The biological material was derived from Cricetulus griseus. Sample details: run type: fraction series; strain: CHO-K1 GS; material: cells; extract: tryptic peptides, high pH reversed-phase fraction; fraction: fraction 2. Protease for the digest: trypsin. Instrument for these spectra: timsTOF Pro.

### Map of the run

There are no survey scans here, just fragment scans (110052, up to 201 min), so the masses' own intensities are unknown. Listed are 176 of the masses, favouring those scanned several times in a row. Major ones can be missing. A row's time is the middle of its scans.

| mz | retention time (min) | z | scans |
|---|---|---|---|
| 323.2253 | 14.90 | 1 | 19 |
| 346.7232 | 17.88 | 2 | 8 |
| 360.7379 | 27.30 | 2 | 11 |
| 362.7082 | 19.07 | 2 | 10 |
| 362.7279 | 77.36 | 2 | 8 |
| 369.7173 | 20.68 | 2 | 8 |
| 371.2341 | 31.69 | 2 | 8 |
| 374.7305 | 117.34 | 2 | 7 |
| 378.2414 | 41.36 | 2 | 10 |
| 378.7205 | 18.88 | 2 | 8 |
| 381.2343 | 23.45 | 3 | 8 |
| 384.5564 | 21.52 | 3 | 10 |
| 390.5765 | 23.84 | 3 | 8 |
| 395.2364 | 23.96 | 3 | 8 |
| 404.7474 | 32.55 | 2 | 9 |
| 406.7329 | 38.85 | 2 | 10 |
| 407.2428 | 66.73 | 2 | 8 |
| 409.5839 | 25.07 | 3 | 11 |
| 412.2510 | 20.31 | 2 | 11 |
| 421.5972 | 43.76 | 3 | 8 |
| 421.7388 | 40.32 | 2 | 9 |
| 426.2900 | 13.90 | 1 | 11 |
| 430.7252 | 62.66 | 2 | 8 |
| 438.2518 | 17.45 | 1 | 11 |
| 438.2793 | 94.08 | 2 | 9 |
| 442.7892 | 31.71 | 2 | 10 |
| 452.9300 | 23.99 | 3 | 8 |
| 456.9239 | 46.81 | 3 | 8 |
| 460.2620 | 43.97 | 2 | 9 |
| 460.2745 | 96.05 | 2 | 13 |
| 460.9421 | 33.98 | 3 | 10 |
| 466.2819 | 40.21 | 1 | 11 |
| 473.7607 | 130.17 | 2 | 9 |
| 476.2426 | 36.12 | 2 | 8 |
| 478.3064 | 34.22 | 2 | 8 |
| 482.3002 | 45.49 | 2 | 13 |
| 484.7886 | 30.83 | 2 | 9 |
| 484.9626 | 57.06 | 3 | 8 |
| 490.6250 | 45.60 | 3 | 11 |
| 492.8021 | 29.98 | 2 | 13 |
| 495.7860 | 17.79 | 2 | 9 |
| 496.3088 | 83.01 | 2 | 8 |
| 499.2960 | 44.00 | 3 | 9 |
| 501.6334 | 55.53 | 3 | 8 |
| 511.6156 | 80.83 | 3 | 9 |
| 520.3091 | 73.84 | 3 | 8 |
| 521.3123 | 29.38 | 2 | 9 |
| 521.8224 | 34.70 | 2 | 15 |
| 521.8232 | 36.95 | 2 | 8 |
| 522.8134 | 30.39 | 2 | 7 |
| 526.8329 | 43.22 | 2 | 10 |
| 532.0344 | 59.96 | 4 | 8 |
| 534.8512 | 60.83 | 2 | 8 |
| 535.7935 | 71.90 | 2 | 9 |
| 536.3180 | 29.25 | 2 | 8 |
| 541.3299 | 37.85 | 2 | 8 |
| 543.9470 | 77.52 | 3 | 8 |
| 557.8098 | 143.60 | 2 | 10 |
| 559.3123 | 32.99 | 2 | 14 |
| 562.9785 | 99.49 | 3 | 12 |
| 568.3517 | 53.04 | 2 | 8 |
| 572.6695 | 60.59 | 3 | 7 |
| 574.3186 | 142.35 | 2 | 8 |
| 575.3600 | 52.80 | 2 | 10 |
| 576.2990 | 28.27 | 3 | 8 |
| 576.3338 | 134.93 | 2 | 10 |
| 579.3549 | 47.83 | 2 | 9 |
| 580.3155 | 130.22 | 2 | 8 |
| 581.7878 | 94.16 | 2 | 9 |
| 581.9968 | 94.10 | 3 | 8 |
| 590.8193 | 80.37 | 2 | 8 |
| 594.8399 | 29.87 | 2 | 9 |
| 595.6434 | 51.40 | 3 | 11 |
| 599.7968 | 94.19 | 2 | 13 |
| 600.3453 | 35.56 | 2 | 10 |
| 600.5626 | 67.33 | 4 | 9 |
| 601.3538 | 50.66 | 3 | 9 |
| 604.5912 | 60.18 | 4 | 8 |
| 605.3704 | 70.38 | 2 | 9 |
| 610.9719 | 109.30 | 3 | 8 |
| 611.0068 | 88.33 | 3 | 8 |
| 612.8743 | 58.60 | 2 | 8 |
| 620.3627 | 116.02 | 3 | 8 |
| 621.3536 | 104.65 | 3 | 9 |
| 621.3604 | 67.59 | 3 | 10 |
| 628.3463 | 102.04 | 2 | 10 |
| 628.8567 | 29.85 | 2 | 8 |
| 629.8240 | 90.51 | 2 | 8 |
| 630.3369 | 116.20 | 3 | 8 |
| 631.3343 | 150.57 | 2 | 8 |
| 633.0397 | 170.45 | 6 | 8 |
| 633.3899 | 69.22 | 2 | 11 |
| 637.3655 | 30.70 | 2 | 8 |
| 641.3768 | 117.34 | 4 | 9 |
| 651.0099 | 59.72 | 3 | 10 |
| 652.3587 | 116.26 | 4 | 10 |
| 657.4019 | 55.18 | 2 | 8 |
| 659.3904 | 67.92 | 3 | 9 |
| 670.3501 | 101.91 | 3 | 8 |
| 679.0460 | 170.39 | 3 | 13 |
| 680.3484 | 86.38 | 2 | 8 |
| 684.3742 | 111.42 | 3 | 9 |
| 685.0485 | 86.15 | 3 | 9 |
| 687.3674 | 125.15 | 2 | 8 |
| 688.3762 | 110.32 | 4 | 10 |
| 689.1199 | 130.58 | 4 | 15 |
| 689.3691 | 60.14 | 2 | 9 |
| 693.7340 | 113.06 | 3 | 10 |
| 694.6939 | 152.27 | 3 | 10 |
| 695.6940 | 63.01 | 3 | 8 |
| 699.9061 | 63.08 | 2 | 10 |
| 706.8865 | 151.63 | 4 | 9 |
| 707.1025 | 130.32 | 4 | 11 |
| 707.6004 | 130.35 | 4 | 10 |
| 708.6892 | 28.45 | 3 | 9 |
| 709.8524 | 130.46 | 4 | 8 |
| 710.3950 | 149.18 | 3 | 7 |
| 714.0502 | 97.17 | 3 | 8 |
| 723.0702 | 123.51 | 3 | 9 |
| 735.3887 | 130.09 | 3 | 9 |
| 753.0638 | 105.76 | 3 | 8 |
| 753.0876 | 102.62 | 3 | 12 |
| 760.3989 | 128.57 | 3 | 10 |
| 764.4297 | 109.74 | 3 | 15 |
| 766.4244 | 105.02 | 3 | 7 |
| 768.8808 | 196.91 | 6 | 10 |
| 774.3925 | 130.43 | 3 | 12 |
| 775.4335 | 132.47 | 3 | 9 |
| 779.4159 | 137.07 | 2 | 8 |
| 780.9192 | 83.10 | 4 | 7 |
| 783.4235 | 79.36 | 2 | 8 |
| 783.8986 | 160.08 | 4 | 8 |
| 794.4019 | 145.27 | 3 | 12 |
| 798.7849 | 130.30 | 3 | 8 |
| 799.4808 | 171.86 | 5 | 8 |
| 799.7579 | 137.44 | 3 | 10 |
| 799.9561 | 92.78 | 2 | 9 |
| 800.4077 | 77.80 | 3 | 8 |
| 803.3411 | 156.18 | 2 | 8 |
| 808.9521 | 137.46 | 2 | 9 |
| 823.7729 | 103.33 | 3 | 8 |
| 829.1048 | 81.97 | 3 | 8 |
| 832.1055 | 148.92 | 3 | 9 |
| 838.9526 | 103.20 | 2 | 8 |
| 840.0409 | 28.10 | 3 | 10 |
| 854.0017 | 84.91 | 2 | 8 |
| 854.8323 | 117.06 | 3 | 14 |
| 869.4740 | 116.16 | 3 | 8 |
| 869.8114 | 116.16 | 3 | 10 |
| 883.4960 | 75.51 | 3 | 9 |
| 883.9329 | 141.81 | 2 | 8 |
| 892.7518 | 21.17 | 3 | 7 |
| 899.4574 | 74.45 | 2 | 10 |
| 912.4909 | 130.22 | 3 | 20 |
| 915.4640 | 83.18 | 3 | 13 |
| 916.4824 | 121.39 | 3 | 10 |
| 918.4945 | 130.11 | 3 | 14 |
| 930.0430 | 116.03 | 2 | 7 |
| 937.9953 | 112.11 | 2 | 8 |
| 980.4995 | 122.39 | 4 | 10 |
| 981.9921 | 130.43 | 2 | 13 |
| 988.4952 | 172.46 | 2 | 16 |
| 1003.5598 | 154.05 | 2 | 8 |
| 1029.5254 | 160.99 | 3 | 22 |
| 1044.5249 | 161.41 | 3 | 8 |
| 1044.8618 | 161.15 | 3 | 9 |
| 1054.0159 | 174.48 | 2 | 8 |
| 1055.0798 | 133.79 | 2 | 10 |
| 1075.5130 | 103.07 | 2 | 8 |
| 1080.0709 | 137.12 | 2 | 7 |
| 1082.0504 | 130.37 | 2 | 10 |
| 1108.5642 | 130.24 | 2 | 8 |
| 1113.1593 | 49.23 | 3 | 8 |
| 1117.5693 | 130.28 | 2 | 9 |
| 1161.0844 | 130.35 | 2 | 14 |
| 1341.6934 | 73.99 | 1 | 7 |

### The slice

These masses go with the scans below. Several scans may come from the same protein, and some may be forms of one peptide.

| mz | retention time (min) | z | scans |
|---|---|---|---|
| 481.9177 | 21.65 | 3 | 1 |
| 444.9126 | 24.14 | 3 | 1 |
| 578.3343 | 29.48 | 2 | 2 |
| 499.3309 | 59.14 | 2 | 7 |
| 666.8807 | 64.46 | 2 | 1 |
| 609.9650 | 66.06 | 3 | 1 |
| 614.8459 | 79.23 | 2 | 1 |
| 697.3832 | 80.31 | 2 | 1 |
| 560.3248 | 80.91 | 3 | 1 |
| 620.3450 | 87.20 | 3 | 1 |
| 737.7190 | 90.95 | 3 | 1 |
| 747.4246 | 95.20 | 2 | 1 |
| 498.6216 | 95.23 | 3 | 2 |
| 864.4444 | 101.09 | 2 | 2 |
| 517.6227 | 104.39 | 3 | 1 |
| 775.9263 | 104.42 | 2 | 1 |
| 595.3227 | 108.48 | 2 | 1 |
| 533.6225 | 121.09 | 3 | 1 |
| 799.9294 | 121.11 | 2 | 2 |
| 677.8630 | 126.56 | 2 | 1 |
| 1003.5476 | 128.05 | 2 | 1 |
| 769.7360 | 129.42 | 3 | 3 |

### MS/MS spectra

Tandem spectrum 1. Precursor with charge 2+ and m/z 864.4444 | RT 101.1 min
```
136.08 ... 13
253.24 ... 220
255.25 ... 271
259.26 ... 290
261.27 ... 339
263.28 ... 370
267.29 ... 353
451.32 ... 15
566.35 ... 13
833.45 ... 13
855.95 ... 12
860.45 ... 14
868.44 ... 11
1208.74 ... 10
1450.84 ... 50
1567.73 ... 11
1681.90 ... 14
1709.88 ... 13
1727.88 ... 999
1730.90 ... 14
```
Leading candidate: (+304.21)-VDYGEYMDK(+304.21)
Estimated probability: 0.90
Explained peaks: y1 (451.32), y2 (566.35), y4 (860.45), b5 (868.44), precursor-NH3++ (855.95), precursor (1727.88), Imm-Y (136.08)

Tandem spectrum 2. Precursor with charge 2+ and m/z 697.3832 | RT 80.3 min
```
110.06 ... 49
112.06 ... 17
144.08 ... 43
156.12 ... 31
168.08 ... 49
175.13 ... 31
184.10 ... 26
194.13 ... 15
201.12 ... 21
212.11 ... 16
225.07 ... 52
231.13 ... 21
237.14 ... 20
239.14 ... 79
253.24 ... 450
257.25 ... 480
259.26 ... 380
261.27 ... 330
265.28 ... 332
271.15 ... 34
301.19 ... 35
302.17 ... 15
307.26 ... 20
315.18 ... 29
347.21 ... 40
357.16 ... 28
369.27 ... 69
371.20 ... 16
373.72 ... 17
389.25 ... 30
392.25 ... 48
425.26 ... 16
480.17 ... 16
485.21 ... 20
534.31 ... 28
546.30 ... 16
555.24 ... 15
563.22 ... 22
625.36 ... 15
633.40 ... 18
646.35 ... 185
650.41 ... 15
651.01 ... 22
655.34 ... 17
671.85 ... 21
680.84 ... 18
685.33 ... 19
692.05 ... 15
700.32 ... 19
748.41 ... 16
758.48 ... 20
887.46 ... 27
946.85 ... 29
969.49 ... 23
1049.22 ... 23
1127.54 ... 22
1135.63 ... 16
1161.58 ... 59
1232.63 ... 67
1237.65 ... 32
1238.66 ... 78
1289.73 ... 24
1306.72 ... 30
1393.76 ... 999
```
Leading candidate: (+304.21)-SLQDLEQTR
Estimated probability: 0.90
Explained peaks: y5 (646.35), b1 (392.25), b3 (633.40), b4 (748.41), precursor (1393.76)

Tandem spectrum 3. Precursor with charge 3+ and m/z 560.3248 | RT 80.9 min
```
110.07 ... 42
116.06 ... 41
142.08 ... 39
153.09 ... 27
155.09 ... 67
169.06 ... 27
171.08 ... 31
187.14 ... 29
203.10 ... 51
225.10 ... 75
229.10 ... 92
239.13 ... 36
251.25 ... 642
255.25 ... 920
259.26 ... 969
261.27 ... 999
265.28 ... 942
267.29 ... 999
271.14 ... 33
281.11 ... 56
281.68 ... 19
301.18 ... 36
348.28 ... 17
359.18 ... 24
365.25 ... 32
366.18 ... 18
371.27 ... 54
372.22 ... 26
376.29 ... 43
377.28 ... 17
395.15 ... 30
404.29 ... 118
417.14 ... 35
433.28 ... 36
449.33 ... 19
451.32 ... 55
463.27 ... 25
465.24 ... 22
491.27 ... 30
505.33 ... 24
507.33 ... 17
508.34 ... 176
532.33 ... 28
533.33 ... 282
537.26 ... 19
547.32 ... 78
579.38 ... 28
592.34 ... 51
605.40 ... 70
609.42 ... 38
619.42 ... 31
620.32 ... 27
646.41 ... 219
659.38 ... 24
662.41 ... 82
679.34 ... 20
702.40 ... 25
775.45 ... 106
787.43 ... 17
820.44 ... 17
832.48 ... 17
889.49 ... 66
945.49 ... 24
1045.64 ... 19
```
Leading candidate: (+304.21)-VELEGGQGPGK(+304.21)
Estimated probability: 0.99
Explained peaks: y1 (451.32), y2 (508.34), y3 (605.40), y4 (662.41), b1 (404.29), b2 (533.33), b3 (646.41), b4 (775.45), b5 (832.48), b6 (889.49), a1 (376.29), a2 (505.33)

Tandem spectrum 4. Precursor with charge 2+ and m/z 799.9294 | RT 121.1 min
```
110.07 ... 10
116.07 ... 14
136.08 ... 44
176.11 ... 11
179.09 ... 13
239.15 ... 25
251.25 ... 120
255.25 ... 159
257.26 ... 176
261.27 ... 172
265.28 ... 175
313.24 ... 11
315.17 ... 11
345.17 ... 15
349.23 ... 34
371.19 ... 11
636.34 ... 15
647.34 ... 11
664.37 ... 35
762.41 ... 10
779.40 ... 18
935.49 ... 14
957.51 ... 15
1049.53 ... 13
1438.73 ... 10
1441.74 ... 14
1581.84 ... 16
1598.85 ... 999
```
Leading candidate: (+304.21)-MEAALDNYVIR
Estimated probability: 0.90
Explained peaks: y5 (664.37), y6 (779.40), b3 (636.34), b6 (935.49), b7 (1049.53), y5-NH3 (647.34), precursor (1598.85), Imm-Y (136.08)

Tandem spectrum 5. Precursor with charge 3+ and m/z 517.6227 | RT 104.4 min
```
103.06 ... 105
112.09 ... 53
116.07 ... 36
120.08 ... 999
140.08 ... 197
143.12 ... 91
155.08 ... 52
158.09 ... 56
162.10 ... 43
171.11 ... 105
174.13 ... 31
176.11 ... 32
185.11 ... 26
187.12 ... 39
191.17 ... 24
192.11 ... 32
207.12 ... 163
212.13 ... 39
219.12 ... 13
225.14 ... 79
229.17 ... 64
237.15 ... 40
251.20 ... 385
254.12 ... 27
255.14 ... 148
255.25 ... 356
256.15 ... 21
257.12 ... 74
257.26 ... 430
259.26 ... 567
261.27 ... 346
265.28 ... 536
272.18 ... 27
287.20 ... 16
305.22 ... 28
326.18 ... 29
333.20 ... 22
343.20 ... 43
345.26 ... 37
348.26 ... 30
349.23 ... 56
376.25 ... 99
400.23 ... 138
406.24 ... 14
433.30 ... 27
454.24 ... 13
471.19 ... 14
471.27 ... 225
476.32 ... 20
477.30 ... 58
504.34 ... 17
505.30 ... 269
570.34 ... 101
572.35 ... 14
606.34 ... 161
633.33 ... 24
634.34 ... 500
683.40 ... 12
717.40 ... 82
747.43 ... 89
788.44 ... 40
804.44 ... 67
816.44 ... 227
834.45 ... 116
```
Leading candidate: (+304.21)-AEELSFVAGAPR
Estimated probability: 0.99
Explained peaks: y2 (272.18), y3 (343.20), y4 (400.23), y5 (471.27), y6 (570.34), y7 (717.40), y8 (804.44), b1 (376.25), b2 (505.30), b3 (634.34), b4 (747.43), b5 (834.45), y1-NH3 (158.09), y2-NH3 (255.14), y3-NH3 (326.18), y5-NH3 (454.24), b5-H2O (816.44), a1 (348.26), a2 (477.30), a3 (606.34), int(VA) (171.11), Imm-R-NH3 (112.09), Imm-F (120.08), tag ion (305.22)

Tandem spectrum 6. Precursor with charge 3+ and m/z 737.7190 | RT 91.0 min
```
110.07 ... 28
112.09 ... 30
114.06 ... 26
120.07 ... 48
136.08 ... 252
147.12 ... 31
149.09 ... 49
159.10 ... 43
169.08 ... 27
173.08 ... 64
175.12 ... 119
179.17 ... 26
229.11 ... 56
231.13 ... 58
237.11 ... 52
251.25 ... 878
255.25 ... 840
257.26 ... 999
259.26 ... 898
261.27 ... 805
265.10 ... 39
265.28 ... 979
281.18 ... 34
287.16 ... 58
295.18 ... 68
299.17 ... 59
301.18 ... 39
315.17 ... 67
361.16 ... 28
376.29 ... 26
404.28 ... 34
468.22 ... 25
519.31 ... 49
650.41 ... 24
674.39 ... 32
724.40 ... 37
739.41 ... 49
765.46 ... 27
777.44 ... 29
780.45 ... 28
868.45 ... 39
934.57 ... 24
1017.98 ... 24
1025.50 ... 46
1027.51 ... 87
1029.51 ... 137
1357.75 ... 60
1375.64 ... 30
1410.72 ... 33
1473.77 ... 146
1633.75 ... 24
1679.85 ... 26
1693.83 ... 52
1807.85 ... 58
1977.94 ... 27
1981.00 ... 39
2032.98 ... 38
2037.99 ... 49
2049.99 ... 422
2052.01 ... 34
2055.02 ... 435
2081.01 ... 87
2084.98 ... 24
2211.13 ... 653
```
Leading candidate: (+304.21)-VDYGEYMDK(+304.21)NNVR
Estimated probability: 0.90
Explained peaks: y1 (175.12), y5 (934.57), y12 (1807.85), b1 (404.28), b2 (519.31), b4 (739.41), b5 (868.45), a1 (376.29), precursor (2211.13), Imm-R-NH3 (112.09), Imm-Y (136.08)

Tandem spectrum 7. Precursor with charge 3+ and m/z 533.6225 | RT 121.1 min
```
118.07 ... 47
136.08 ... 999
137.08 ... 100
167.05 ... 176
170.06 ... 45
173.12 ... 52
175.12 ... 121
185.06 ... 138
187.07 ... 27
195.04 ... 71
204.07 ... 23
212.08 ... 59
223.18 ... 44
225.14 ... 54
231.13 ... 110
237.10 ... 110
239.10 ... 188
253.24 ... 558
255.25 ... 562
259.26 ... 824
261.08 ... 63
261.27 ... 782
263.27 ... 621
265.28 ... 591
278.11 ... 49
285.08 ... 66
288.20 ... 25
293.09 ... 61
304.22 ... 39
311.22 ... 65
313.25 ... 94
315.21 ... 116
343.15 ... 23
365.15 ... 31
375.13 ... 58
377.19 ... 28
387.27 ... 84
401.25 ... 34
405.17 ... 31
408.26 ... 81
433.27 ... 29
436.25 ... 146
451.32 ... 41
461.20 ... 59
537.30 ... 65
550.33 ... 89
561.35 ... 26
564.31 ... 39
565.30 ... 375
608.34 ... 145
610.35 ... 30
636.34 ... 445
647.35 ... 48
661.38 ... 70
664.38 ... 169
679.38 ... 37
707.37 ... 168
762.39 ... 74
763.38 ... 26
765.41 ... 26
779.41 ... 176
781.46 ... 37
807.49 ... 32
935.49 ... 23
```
Same neutral mass as scan 4, at another charge and at about the same time. Recurring here: that scan's b3, y5 and y6.
Leading candidate: (+304.21)-MEAALDNYVIR
Estimated probability: 0.99
Explained peaks: y1 (175.12), y2 (288.20), y3 (387.27), y5 (664.38), y6 (779.41), b1 (436.25), b2 (565.30), b3 (636.34), b4 (707.37), y5-NH3 (647.35), y6-NH3 (762.39), a1 (408.26), a2 (537.30), a3 (608.34), Imm-Y (136.08)

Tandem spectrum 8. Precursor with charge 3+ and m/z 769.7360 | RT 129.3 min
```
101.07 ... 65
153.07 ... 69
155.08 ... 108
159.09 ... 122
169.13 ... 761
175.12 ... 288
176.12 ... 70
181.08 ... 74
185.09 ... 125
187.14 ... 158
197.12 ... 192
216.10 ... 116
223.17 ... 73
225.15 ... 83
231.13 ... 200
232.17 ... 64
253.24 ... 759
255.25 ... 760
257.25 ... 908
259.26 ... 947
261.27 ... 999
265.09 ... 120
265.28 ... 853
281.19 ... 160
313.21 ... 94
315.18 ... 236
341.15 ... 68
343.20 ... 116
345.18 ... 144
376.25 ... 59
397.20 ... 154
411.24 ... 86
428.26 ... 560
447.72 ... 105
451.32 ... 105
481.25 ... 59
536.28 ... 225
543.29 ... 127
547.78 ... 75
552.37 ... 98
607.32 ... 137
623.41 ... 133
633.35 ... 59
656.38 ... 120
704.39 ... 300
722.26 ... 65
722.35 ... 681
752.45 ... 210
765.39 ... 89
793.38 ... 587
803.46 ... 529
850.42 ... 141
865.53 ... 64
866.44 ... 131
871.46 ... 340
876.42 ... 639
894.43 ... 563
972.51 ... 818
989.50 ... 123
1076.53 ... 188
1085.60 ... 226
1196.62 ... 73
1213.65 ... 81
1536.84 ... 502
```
Leading candidate: (+304.21)-AC(+57.02)ADATLSQITTNIDPVGR
Estimated probability: 0.99
Explained peaks: y1 (175.12), y4 (428.26), y5 (543.29), y6 (656.38), y8 (871.46), y9 (972.51), y10 (1085.60), y11 (1213.65), b1 (376.25), b2 (536.28), b3 (607.32), b4 (722.35), b5 (793.38), b6 (894.43), y4-NH3 (411.24), y11-NH3 (1196.62), b6-H2O (876.42), b7-H2O (989.50), b8-H2O (1076.53), a5 (765.39), int(QIT) (343.20), Imm-Q (101.07)
Apparently also in the isolation window: (+304.21)-EAQAVPATLQELEATK(+304.21), charge 3, m/z 769.77; its peaks: y1 (451.32), y2 (552.37), y3 (623.41), b3 (633.35), y4 (752.45), b5 (803.46), y5 (865.53)

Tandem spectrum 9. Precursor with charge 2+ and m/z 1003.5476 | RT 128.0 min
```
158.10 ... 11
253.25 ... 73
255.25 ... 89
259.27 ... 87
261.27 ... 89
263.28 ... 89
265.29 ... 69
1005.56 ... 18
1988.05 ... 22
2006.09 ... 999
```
Leading candidate: (+304.21)-IVEQENVIQTMELR
Estimated probability: 0.60
Competing matches: anything else, 0.40
Explained peaks: precursor (2006.09)

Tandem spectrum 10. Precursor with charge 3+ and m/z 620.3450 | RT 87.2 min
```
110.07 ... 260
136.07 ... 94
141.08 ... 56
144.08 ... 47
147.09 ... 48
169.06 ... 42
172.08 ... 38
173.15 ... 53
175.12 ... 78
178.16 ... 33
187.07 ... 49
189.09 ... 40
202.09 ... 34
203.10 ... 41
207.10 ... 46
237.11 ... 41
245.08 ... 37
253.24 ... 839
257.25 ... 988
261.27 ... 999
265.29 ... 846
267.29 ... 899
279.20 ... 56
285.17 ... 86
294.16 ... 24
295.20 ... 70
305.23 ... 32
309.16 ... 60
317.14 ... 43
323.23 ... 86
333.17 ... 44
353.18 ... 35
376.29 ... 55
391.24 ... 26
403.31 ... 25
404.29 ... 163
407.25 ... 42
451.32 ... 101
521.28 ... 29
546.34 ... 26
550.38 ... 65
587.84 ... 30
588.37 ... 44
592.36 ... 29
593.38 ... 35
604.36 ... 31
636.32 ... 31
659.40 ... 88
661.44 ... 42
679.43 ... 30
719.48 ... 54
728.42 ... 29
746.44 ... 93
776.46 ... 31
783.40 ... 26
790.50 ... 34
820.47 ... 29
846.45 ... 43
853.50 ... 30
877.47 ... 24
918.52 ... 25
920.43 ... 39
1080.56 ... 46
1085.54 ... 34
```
Leading candidate: (+304.21)-VPSASMSSEEVK(+304.21)
Estimated probability: 0.90
Explained peaks: y1 (451.32), y2 (550.38), y3 (679.43), y9++ (636.32), b1 (404.29), b3 (588.37), b4 (659.40), b5 (746.44), b6 (877.47), b5-H2O (728.42), a1 (376.29)

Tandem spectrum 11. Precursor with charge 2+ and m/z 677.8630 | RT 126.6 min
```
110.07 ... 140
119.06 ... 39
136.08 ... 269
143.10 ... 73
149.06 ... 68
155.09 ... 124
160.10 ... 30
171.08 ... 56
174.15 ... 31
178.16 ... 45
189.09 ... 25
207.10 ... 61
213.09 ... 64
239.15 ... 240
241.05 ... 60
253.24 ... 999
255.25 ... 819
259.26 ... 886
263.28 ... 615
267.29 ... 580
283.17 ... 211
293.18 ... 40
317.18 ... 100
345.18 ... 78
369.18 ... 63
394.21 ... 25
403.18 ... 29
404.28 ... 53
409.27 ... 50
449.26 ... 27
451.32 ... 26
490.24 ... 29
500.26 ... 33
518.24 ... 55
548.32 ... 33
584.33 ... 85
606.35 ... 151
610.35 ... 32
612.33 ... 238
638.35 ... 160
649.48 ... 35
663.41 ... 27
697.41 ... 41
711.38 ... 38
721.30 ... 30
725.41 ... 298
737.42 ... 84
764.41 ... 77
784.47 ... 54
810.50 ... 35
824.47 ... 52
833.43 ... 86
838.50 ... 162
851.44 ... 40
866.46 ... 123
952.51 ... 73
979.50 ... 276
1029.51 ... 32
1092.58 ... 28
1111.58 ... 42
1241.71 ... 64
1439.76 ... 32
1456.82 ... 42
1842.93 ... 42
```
Leading candidate: not identified

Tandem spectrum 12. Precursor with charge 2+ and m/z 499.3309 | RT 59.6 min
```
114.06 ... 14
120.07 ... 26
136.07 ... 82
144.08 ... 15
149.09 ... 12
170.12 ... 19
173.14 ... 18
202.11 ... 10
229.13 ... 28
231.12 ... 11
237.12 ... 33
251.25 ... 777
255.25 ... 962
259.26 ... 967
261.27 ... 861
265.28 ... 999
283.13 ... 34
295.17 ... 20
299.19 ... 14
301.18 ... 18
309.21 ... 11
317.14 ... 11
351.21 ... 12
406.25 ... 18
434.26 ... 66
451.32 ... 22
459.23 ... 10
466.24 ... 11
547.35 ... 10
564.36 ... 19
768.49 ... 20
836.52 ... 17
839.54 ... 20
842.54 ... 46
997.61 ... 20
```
Leading candidate: not identified

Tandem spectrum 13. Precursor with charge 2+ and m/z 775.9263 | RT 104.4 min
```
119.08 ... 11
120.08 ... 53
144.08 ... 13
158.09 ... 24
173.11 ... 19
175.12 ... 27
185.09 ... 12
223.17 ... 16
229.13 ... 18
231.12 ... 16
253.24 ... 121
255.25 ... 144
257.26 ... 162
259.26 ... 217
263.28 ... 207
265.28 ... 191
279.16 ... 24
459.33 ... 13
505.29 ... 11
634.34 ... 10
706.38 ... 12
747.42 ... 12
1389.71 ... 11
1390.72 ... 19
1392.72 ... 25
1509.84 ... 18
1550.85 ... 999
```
Same neutral mass as scan 5, at another charge and at about the same time. The peaks in common include scan 5's b2, b3 and b4.
Leading candidate: (+304.21)-AEELSFVAGAPR
Estimated probability: 0.90
Explained peaks: y1 (175.12), b2 (505.29), b3 (634.34), b4 (747.42), y1-NH3 (158.09), precursor (1550.85), Imm-F (120.08)

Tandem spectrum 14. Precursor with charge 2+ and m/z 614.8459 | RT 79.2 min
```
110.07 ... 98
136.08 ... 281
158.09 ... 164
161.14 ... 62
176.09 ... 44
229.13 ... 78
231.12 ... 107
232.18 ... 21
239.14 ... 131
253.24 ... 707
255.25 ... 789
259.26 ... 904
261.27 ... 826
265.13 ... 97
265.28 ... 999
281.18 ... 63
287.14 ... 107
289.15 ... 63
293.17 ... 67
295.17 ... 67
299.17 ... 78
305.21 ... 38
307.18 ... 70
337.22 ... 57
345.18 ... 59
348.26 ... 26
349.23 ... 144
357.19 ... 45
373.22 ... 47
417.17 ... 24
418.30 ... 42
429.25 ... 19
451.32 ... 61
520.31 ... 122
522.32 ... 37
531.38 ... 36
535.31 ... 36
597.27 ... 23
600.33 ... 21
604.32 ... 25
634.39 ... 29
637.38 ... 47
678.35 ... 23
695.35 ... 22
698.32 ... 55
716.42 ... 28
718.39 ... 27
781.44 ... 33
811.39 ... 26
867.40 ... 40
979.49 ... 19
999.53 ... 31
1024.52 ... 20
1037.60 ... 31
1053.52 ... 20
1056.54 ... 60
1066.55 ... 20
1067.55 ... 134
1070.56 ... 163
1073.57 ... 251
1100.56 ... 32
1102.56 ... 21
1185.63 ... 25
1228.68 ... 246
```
Leading candidate: (+304.21)-LITYGSDR
Estimated probability: 0.40
Competing matches: anything else, 0.60
Explained peaks: y5 (597.27), y6 (698.32), y7 (811.39), b1 (418.30), b2 (531.38), y1-NH3 (158.09), y4-NH3 (417.17), precursor (1228.68), Imm-Y (136.08), tag ion (305.21)

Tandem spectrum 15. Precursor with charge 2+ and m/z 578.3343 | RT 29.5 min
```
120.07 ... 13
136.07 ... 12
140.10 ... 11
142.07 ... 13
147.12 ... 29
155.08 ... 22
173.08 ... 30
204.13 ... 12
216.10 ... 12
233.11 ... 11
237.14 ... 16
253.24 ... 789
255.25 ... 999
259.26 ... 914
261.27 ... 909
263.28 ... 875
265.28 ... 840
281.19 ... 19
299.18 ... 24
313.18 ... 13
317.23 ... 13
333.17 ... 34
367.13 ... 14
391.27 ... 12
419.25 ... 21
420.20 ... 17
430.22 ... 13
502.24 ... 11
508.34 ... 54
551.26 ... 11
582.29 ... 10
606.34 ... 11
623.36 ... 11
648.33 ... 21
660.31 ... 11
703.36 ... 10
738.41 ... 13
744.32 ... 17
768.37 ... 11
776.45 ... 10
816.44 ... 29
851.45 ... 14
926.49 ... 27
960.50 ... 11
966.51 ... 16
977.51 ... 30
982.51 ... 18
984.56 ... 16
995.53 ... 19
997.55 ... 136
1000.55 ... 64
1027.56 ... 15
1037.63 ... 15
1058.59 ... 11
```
Leading candidate: (+304.21)-GGGGDGK(+304.21)
Estimated probability: 0.90
Explained peaks: y2 (508.34), y3 (623.36), b2 (419.25), b5 (648.33), y3-NH3 (606.34), a2 (391.27)

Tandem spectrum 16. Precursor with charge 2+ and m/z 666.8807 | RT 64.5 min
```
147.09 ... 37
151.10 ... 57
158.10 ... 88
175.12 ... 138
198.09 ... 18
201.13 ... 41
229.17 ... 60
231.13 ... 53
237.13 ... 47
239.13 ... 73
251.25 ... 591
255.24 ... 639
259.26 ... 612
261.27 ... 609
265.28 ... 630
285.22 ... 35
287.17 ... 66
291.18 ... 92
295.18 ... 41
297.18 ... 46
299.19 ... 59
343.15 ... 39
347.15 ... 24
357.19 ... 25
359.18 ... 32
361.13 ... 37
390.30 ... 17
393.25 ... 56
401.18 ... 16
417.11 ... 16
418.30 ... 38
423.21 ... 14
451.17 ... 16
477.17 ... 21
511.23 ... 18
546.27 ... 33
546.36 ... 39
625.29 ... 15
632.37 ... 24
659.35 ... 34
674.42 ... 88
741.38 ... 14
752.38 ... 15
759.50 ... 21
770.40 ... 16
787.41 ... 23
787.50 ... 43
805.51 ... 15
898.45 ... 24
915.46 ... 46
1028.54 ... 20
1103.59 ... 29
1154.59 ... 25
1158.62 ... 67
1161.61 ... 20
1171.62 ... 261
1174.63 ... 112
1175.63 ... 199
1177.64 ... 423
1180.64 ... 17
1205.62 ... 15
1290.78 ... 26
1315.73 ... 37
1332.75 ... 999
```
Leading candidate: (+304.21)-IQQLQNER
Estimated probability: 0.90
Explained peaks: y1 (175.12), y4 (546.27), y5 (659.35), y6 (787.41), y7 (915.46), b1 (418.30), b2 (546.36), b3 (674.42), b4 (787.50), b7 (1158.62), y3-NH3 (401.18), y7-NH3 (898.45), a1 (390.30), precursor (1332.75)

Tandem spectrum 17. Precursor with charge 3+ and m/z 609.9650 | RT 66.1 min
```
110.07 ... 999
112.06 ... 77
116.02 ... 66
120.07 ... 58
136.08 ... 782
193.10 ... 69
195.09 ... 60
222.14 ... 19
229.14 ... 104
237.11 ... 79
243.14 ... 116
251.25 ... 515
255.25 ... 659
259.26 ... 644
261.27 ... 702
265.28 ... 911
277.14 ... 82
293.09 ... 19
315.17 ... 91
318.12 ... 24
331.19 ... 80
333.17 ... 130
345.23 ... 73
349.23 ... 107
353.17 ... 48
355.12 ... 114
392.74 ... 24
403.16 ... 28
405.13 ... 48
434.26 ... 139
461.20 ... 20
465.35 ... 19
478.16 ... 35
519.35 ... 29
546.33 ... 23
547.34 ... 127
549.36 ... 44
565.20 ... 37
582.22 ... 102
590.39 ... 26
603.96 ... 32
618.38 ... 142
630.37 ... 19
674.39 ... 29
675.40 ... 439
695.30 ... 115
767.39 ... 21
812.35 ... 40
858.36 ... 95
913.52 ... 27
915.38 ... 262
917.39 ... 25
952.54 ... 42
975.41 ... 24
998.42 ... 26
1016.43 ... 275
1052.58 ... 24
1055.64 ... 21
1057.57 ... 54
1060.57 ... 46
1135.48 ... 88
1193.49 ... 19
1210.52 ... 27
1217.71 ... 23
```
Leading candidate: (+304.21)-ELAGHTGYLSC(+57.02)C(+57.02)R
Estimated probability: 0.99
Explained peaks: y4 (582.22), y5 (695.30), y6 (858.36), y7 (915.38), y8 (1016.43), y10 (1210.52), b1 (434.26), b2 (547.34), b3 (618.38), b4 (675.40), b6 (913.52), y2-NH3 (318.12), y3-NH3 (478.16), y4-NH3 (565.20), y8-H2O (998.42), y9-H2O (1135.48), y10-NH3 (1193.49), a2 (519.35), a3 (590.39), precursor-H2O+++ (603.96), int(GH) (195.09), Imm-H (110.07), Imm-Y (136.08)

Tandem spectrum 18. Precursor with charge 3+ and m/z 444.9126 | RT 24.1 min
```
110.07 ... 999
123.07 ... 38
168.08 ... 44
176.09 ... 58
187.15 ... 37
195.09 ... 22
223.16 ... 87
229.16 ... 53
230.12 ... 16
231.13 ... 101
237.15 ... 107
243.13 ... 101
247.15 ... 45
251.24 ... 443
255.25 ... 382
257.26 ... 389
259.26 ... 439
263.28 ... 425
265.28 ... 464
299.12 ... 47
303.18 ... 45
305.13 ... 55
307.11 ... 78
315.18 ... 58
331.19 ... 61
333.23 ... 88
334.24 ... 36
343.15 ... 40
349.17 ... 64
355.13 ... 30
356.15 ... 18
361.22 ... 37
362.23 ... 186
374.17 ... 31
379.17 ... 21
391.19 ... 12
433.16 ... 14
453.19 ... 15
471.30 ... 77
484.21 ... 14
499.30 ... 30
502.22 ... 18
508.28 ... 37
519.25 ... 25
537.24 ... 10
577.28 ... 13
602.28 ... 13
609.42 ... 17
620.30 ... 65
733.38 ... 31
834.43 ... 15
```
Leading candidate: (+304.21)-GHTLTQSER
Estimated probability: 0.99
Explained peaks: y3 (391.19), y4 (519.25), y5 (620.30), y6 (733.38), y7 (834.43), b1 (362.23), b2 (499.30), y3-NH3 (374.17), y4-NH3 (502.22), a1 (334.24), a2 (471.30), Imm-H (110.07)

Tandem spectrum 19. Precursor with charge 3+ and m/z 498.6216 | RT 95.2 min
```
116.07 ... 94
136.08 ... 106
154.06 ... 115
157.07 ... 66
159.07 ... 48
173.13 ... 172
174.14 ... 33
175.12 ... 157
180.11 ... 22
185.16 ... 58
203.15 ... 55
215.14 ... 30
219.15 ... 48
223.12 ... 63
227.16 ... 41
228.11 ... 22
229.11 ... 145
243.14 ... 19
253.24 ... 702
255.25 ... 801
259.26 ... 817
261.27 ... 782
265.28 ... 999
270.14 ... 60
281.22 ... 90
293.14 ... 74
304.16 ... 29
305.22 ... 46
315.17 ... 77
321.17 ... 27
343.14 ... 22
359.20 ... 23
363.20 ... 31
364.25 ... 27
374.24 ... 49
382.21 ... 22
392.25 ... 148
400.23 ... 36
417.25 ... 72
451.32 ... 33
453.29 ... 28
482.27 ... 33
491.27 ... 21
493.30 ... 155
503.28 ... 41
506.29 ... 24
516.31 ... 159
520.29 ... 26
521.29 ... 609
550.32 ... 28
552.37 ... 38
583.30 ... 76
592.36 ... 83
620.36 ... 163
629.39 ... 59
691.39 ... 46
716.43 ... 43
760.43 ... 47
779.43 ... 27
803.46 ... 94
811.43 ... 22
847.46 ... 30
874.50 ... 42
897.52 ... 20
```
Leading candidate: (+304.21)-SEVASSLVLER
Estimated probability: 0.99
Explained peaks: y1 (175.12), y2 (304.16), y3 (417.25), y4 (516.31), y5 (629.39), y6 (716.43), y7 (803.46), y8 (874.50), b1 (392.25), b2 (521.29), b3 (620.36), b4 (691.39), y3-NH3 (400.23), b2-H2O (503.28), b6-H2O (847.46), a1 (364.25), a2 (493.30), a3 (592.36), tag ion (305.22)

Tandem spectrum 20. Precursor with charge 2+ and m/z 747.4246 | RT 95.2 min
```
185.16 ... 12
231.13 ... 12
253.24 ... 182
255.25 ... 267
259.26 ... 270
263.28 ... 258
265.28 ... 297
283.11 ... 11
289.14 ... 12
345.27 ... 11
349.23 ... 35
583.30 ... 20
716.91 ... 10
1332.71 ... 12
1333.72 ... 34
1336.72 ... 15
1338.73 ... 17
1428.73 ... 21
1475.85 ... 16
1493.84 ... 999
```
Leading candidate: (+304.21)-SEVASSLVLER
Estimated probability: 0.60
Competing matches: anything else, 0.40
Explained peaks: precursor (1493.84)

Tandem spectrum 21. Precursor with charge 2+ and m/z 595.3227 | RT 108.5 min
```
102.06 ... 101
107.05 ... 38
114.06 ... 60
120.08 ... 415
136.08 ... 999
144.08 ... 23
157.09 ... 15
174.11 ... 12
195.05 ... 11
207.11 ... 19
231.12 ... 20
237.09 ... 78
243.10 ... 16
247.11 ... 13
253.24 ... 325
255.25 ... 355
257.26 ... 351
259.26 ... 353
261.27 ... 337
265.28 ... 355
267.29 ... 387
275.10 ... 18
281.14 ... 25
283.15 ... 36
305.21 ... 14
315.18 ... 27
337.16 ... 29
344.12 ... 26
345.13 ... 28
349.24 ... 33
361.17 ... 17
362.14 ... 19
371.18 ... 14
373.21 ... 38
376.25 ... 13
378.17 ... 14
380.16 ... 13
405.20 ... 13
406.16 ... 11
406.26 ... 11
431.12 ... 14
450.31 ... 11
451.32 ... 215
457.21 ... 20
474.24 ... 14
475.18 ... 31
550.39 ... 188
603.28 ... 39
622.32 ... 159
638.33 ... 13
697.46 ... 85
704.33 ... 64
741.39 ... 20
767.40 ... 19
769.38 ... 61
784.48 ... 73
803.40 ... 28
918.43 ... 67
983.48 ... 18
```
Leading candidate: (+42.01)-AEYSFVK(+304.21)
Estimated probability: 0.99
Explained peaks: y1 (451.32), y2 (550.39), y3 (697.46), y4 (784.48), b1 (114.06), b2 (243.10), b3 (406.16), b4-H2O (475.18), a3 (378.17), Imm-F (120.08), Imm-Y (136.08), tag ion (305.21)
Apparently also in the isolation window: (+304.21)-AMDFVDVTENNAR, charge 3, m/z 595.96; its peaks: y4 (474.24), y5 (603.28), b3 (622.32), y6 (704.33), b4 (769.38), y7 (803.40), y8 (918.43), b6 (983.48)

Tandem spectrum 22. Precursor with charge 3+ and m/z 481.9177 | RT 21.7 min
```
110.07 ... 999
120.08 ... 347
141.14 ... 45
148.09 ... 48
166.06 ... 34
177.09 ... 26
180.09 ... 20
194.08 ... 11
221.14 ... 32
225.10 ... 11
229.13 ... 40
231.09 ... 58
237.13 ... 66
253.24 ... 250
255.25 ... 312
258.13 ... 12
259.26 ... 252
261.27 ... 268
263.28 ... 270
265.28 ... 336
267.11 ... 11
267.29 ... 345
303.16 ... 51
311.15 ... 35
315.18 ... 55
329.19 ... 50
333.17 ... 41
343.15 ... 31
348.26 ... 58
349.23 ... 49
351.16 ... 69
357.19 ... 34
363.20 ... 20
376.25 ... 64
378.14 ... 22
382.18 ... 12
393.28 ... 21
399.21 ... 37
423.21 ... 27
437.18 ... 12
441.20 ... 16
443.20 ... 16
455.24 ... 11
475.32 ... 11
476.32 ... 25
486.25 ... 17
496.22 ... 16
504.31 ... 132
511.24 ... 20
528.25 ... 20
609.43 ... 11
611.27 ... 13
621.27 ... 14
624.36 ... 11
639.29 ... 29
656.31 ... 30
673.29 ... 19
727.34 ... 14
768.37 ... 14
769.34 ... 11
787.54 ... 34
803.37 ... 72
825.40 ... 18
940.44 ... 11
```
Leading candidate: (+304.21)-AQHFQEHSR
Estimated probability: 0.99
Explained peaks: y3 (399.21), y4 (528.25), y5 (656.31), y6 (803.37), y7 (940.44), b1 (376.25), b2 (504.31), y3-NH3 (382.18), y4-NH3 (511.24), y5-NH3 (639.29), a1 (348.26), a2 (476.32), Imm-H (110.07), Imm-F (120.08)

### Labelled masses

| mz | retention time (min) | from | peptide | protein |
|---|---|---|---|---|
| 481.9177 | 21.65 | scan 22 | (+304.21)-AQHFQEHSR | Propionyl-CoA carboxylase alpha chain, mitochondrial (G3HGS2) |
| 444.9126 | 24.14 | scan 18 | (+304.21)-GHTLTQSER | Propionyl-CoA carboxylase alpha chain, mitochondrial (G3HGS2) |
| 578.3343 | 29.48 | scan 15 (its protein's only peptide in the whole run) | (+304.21)-GGGGDGK(+304.21) | Glycine receptor subunit alpha-4 (G3IAL2) (rests on one peptide) |
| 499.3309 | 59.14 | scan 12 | unlabelled | - |
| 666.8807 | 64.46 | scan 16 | (+304.21)-IQQLQNER | Rex1bd |
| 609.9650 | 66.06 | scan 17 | (+304.21)-ELAGHTGYLSC(+57.02)C(+57.02)R | GNB1 |
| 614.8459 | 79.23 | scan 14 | (+304.21)-LITYGSDR (only a guess) | Propionyl-CoA carboxylase alpha chain, mitochondrial (G3HGS2), if the peptide is right |
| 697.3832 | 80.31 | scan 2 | (+304.21)-SLQDLEQTR | Rex1bd |
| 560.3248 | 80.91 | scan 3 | (+304.21)-VELEGGQGPGK(+304.21) | Itga7 |
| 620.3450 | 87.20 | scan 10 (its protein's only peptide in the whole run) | (+304.21)-VPSASMSSEEVK(+304.21) | Nephrocystin-4 isoform X11 (A0A9J7K479) (rests on one peptide) |
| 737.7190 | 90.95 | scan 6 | (+304.21)-VDYGEYMDK(+304.21)NNVR | Ssbp1 |
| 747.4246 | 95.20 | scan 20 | (+304.21)-SEVASSLVLER (uncertain) | Ssbp1, if the peptide is right |
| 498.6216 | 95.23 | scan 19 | (+304.21)-SEVASSLVLER | Ssbp1 |
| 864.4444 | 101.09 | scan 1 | (+304.21)-VDYGEYMDK(+304.21) | Ssbp1 |
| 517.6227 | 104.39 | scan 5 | (+304.21)-AEELSFVAGAPR | Itga7 |
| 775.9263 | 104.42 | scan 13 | (+304.21)-AEELSFVAGAPR | Itga7 |
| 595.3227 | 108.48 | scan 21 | (+42.01)-AEYSFVK(+304.21) | Frg1 |
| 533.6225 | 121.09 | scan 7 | (+304.21)-MEAALDNYVIR | Propionyl-CoA carboxylase alpha chain, mitochondrial (G3HGS2) |
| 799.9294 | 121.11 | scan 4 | (+304.21)-MEAALDNYVIR | Propionyl-CoA carboxylase alpha chain, mitochondrial (G3HGS2) |
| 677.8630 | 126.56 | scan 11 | unlabelled | - |
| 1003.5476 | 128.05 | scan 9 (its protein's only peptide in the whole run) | (+304.21)-IVEQENVIQTMELR (uncertain) | Snx8, if the peptide is right (rests on one peptide) |
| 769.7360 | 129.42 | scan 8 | (+304.21)-AC(+57.02)ADATLSQITTNIDPVGR | a variant or close relative of GNB1 |

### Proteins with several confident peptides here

- Scans 1, 6 and 19: 3 peptides of Single-stranded DNA-binding protein (Ssbp1, G3HGL0). These scans cover residues 18-28 and 114-126 of its 148 residues. Scan 20 may belong here too.
- Scans 2 and 16: 2 peptides of Required for excision 1-B domain containing (Rex1bd, G3H492). These scans cover residues 36-43 and 109-117 of its 170 residues.
- Scans 3, 5 and 13: 2 peptides of Integrin alpha-7 (Itga7, A0A9J7KDW4). These scans cover residues 320-331 and 927-937 of its 1184 residues.
- Scans 4, 7, 18 and 22: 3 peptides of Propionyl-CoA carboxylase alpha chain, mitochondrial (I79_009813, G3HGS2). These scans cover residues 610-620, 658-666 and 684-692 of its 869 residues. Scan 14 may belong here too.
- Scans 8 and 17: 2 peptides of Guanine nucleotide-binding protein G(I)/G(S)/G(T) subunit beta-1 (GNB1, Q6TMK6) or of its close relatives.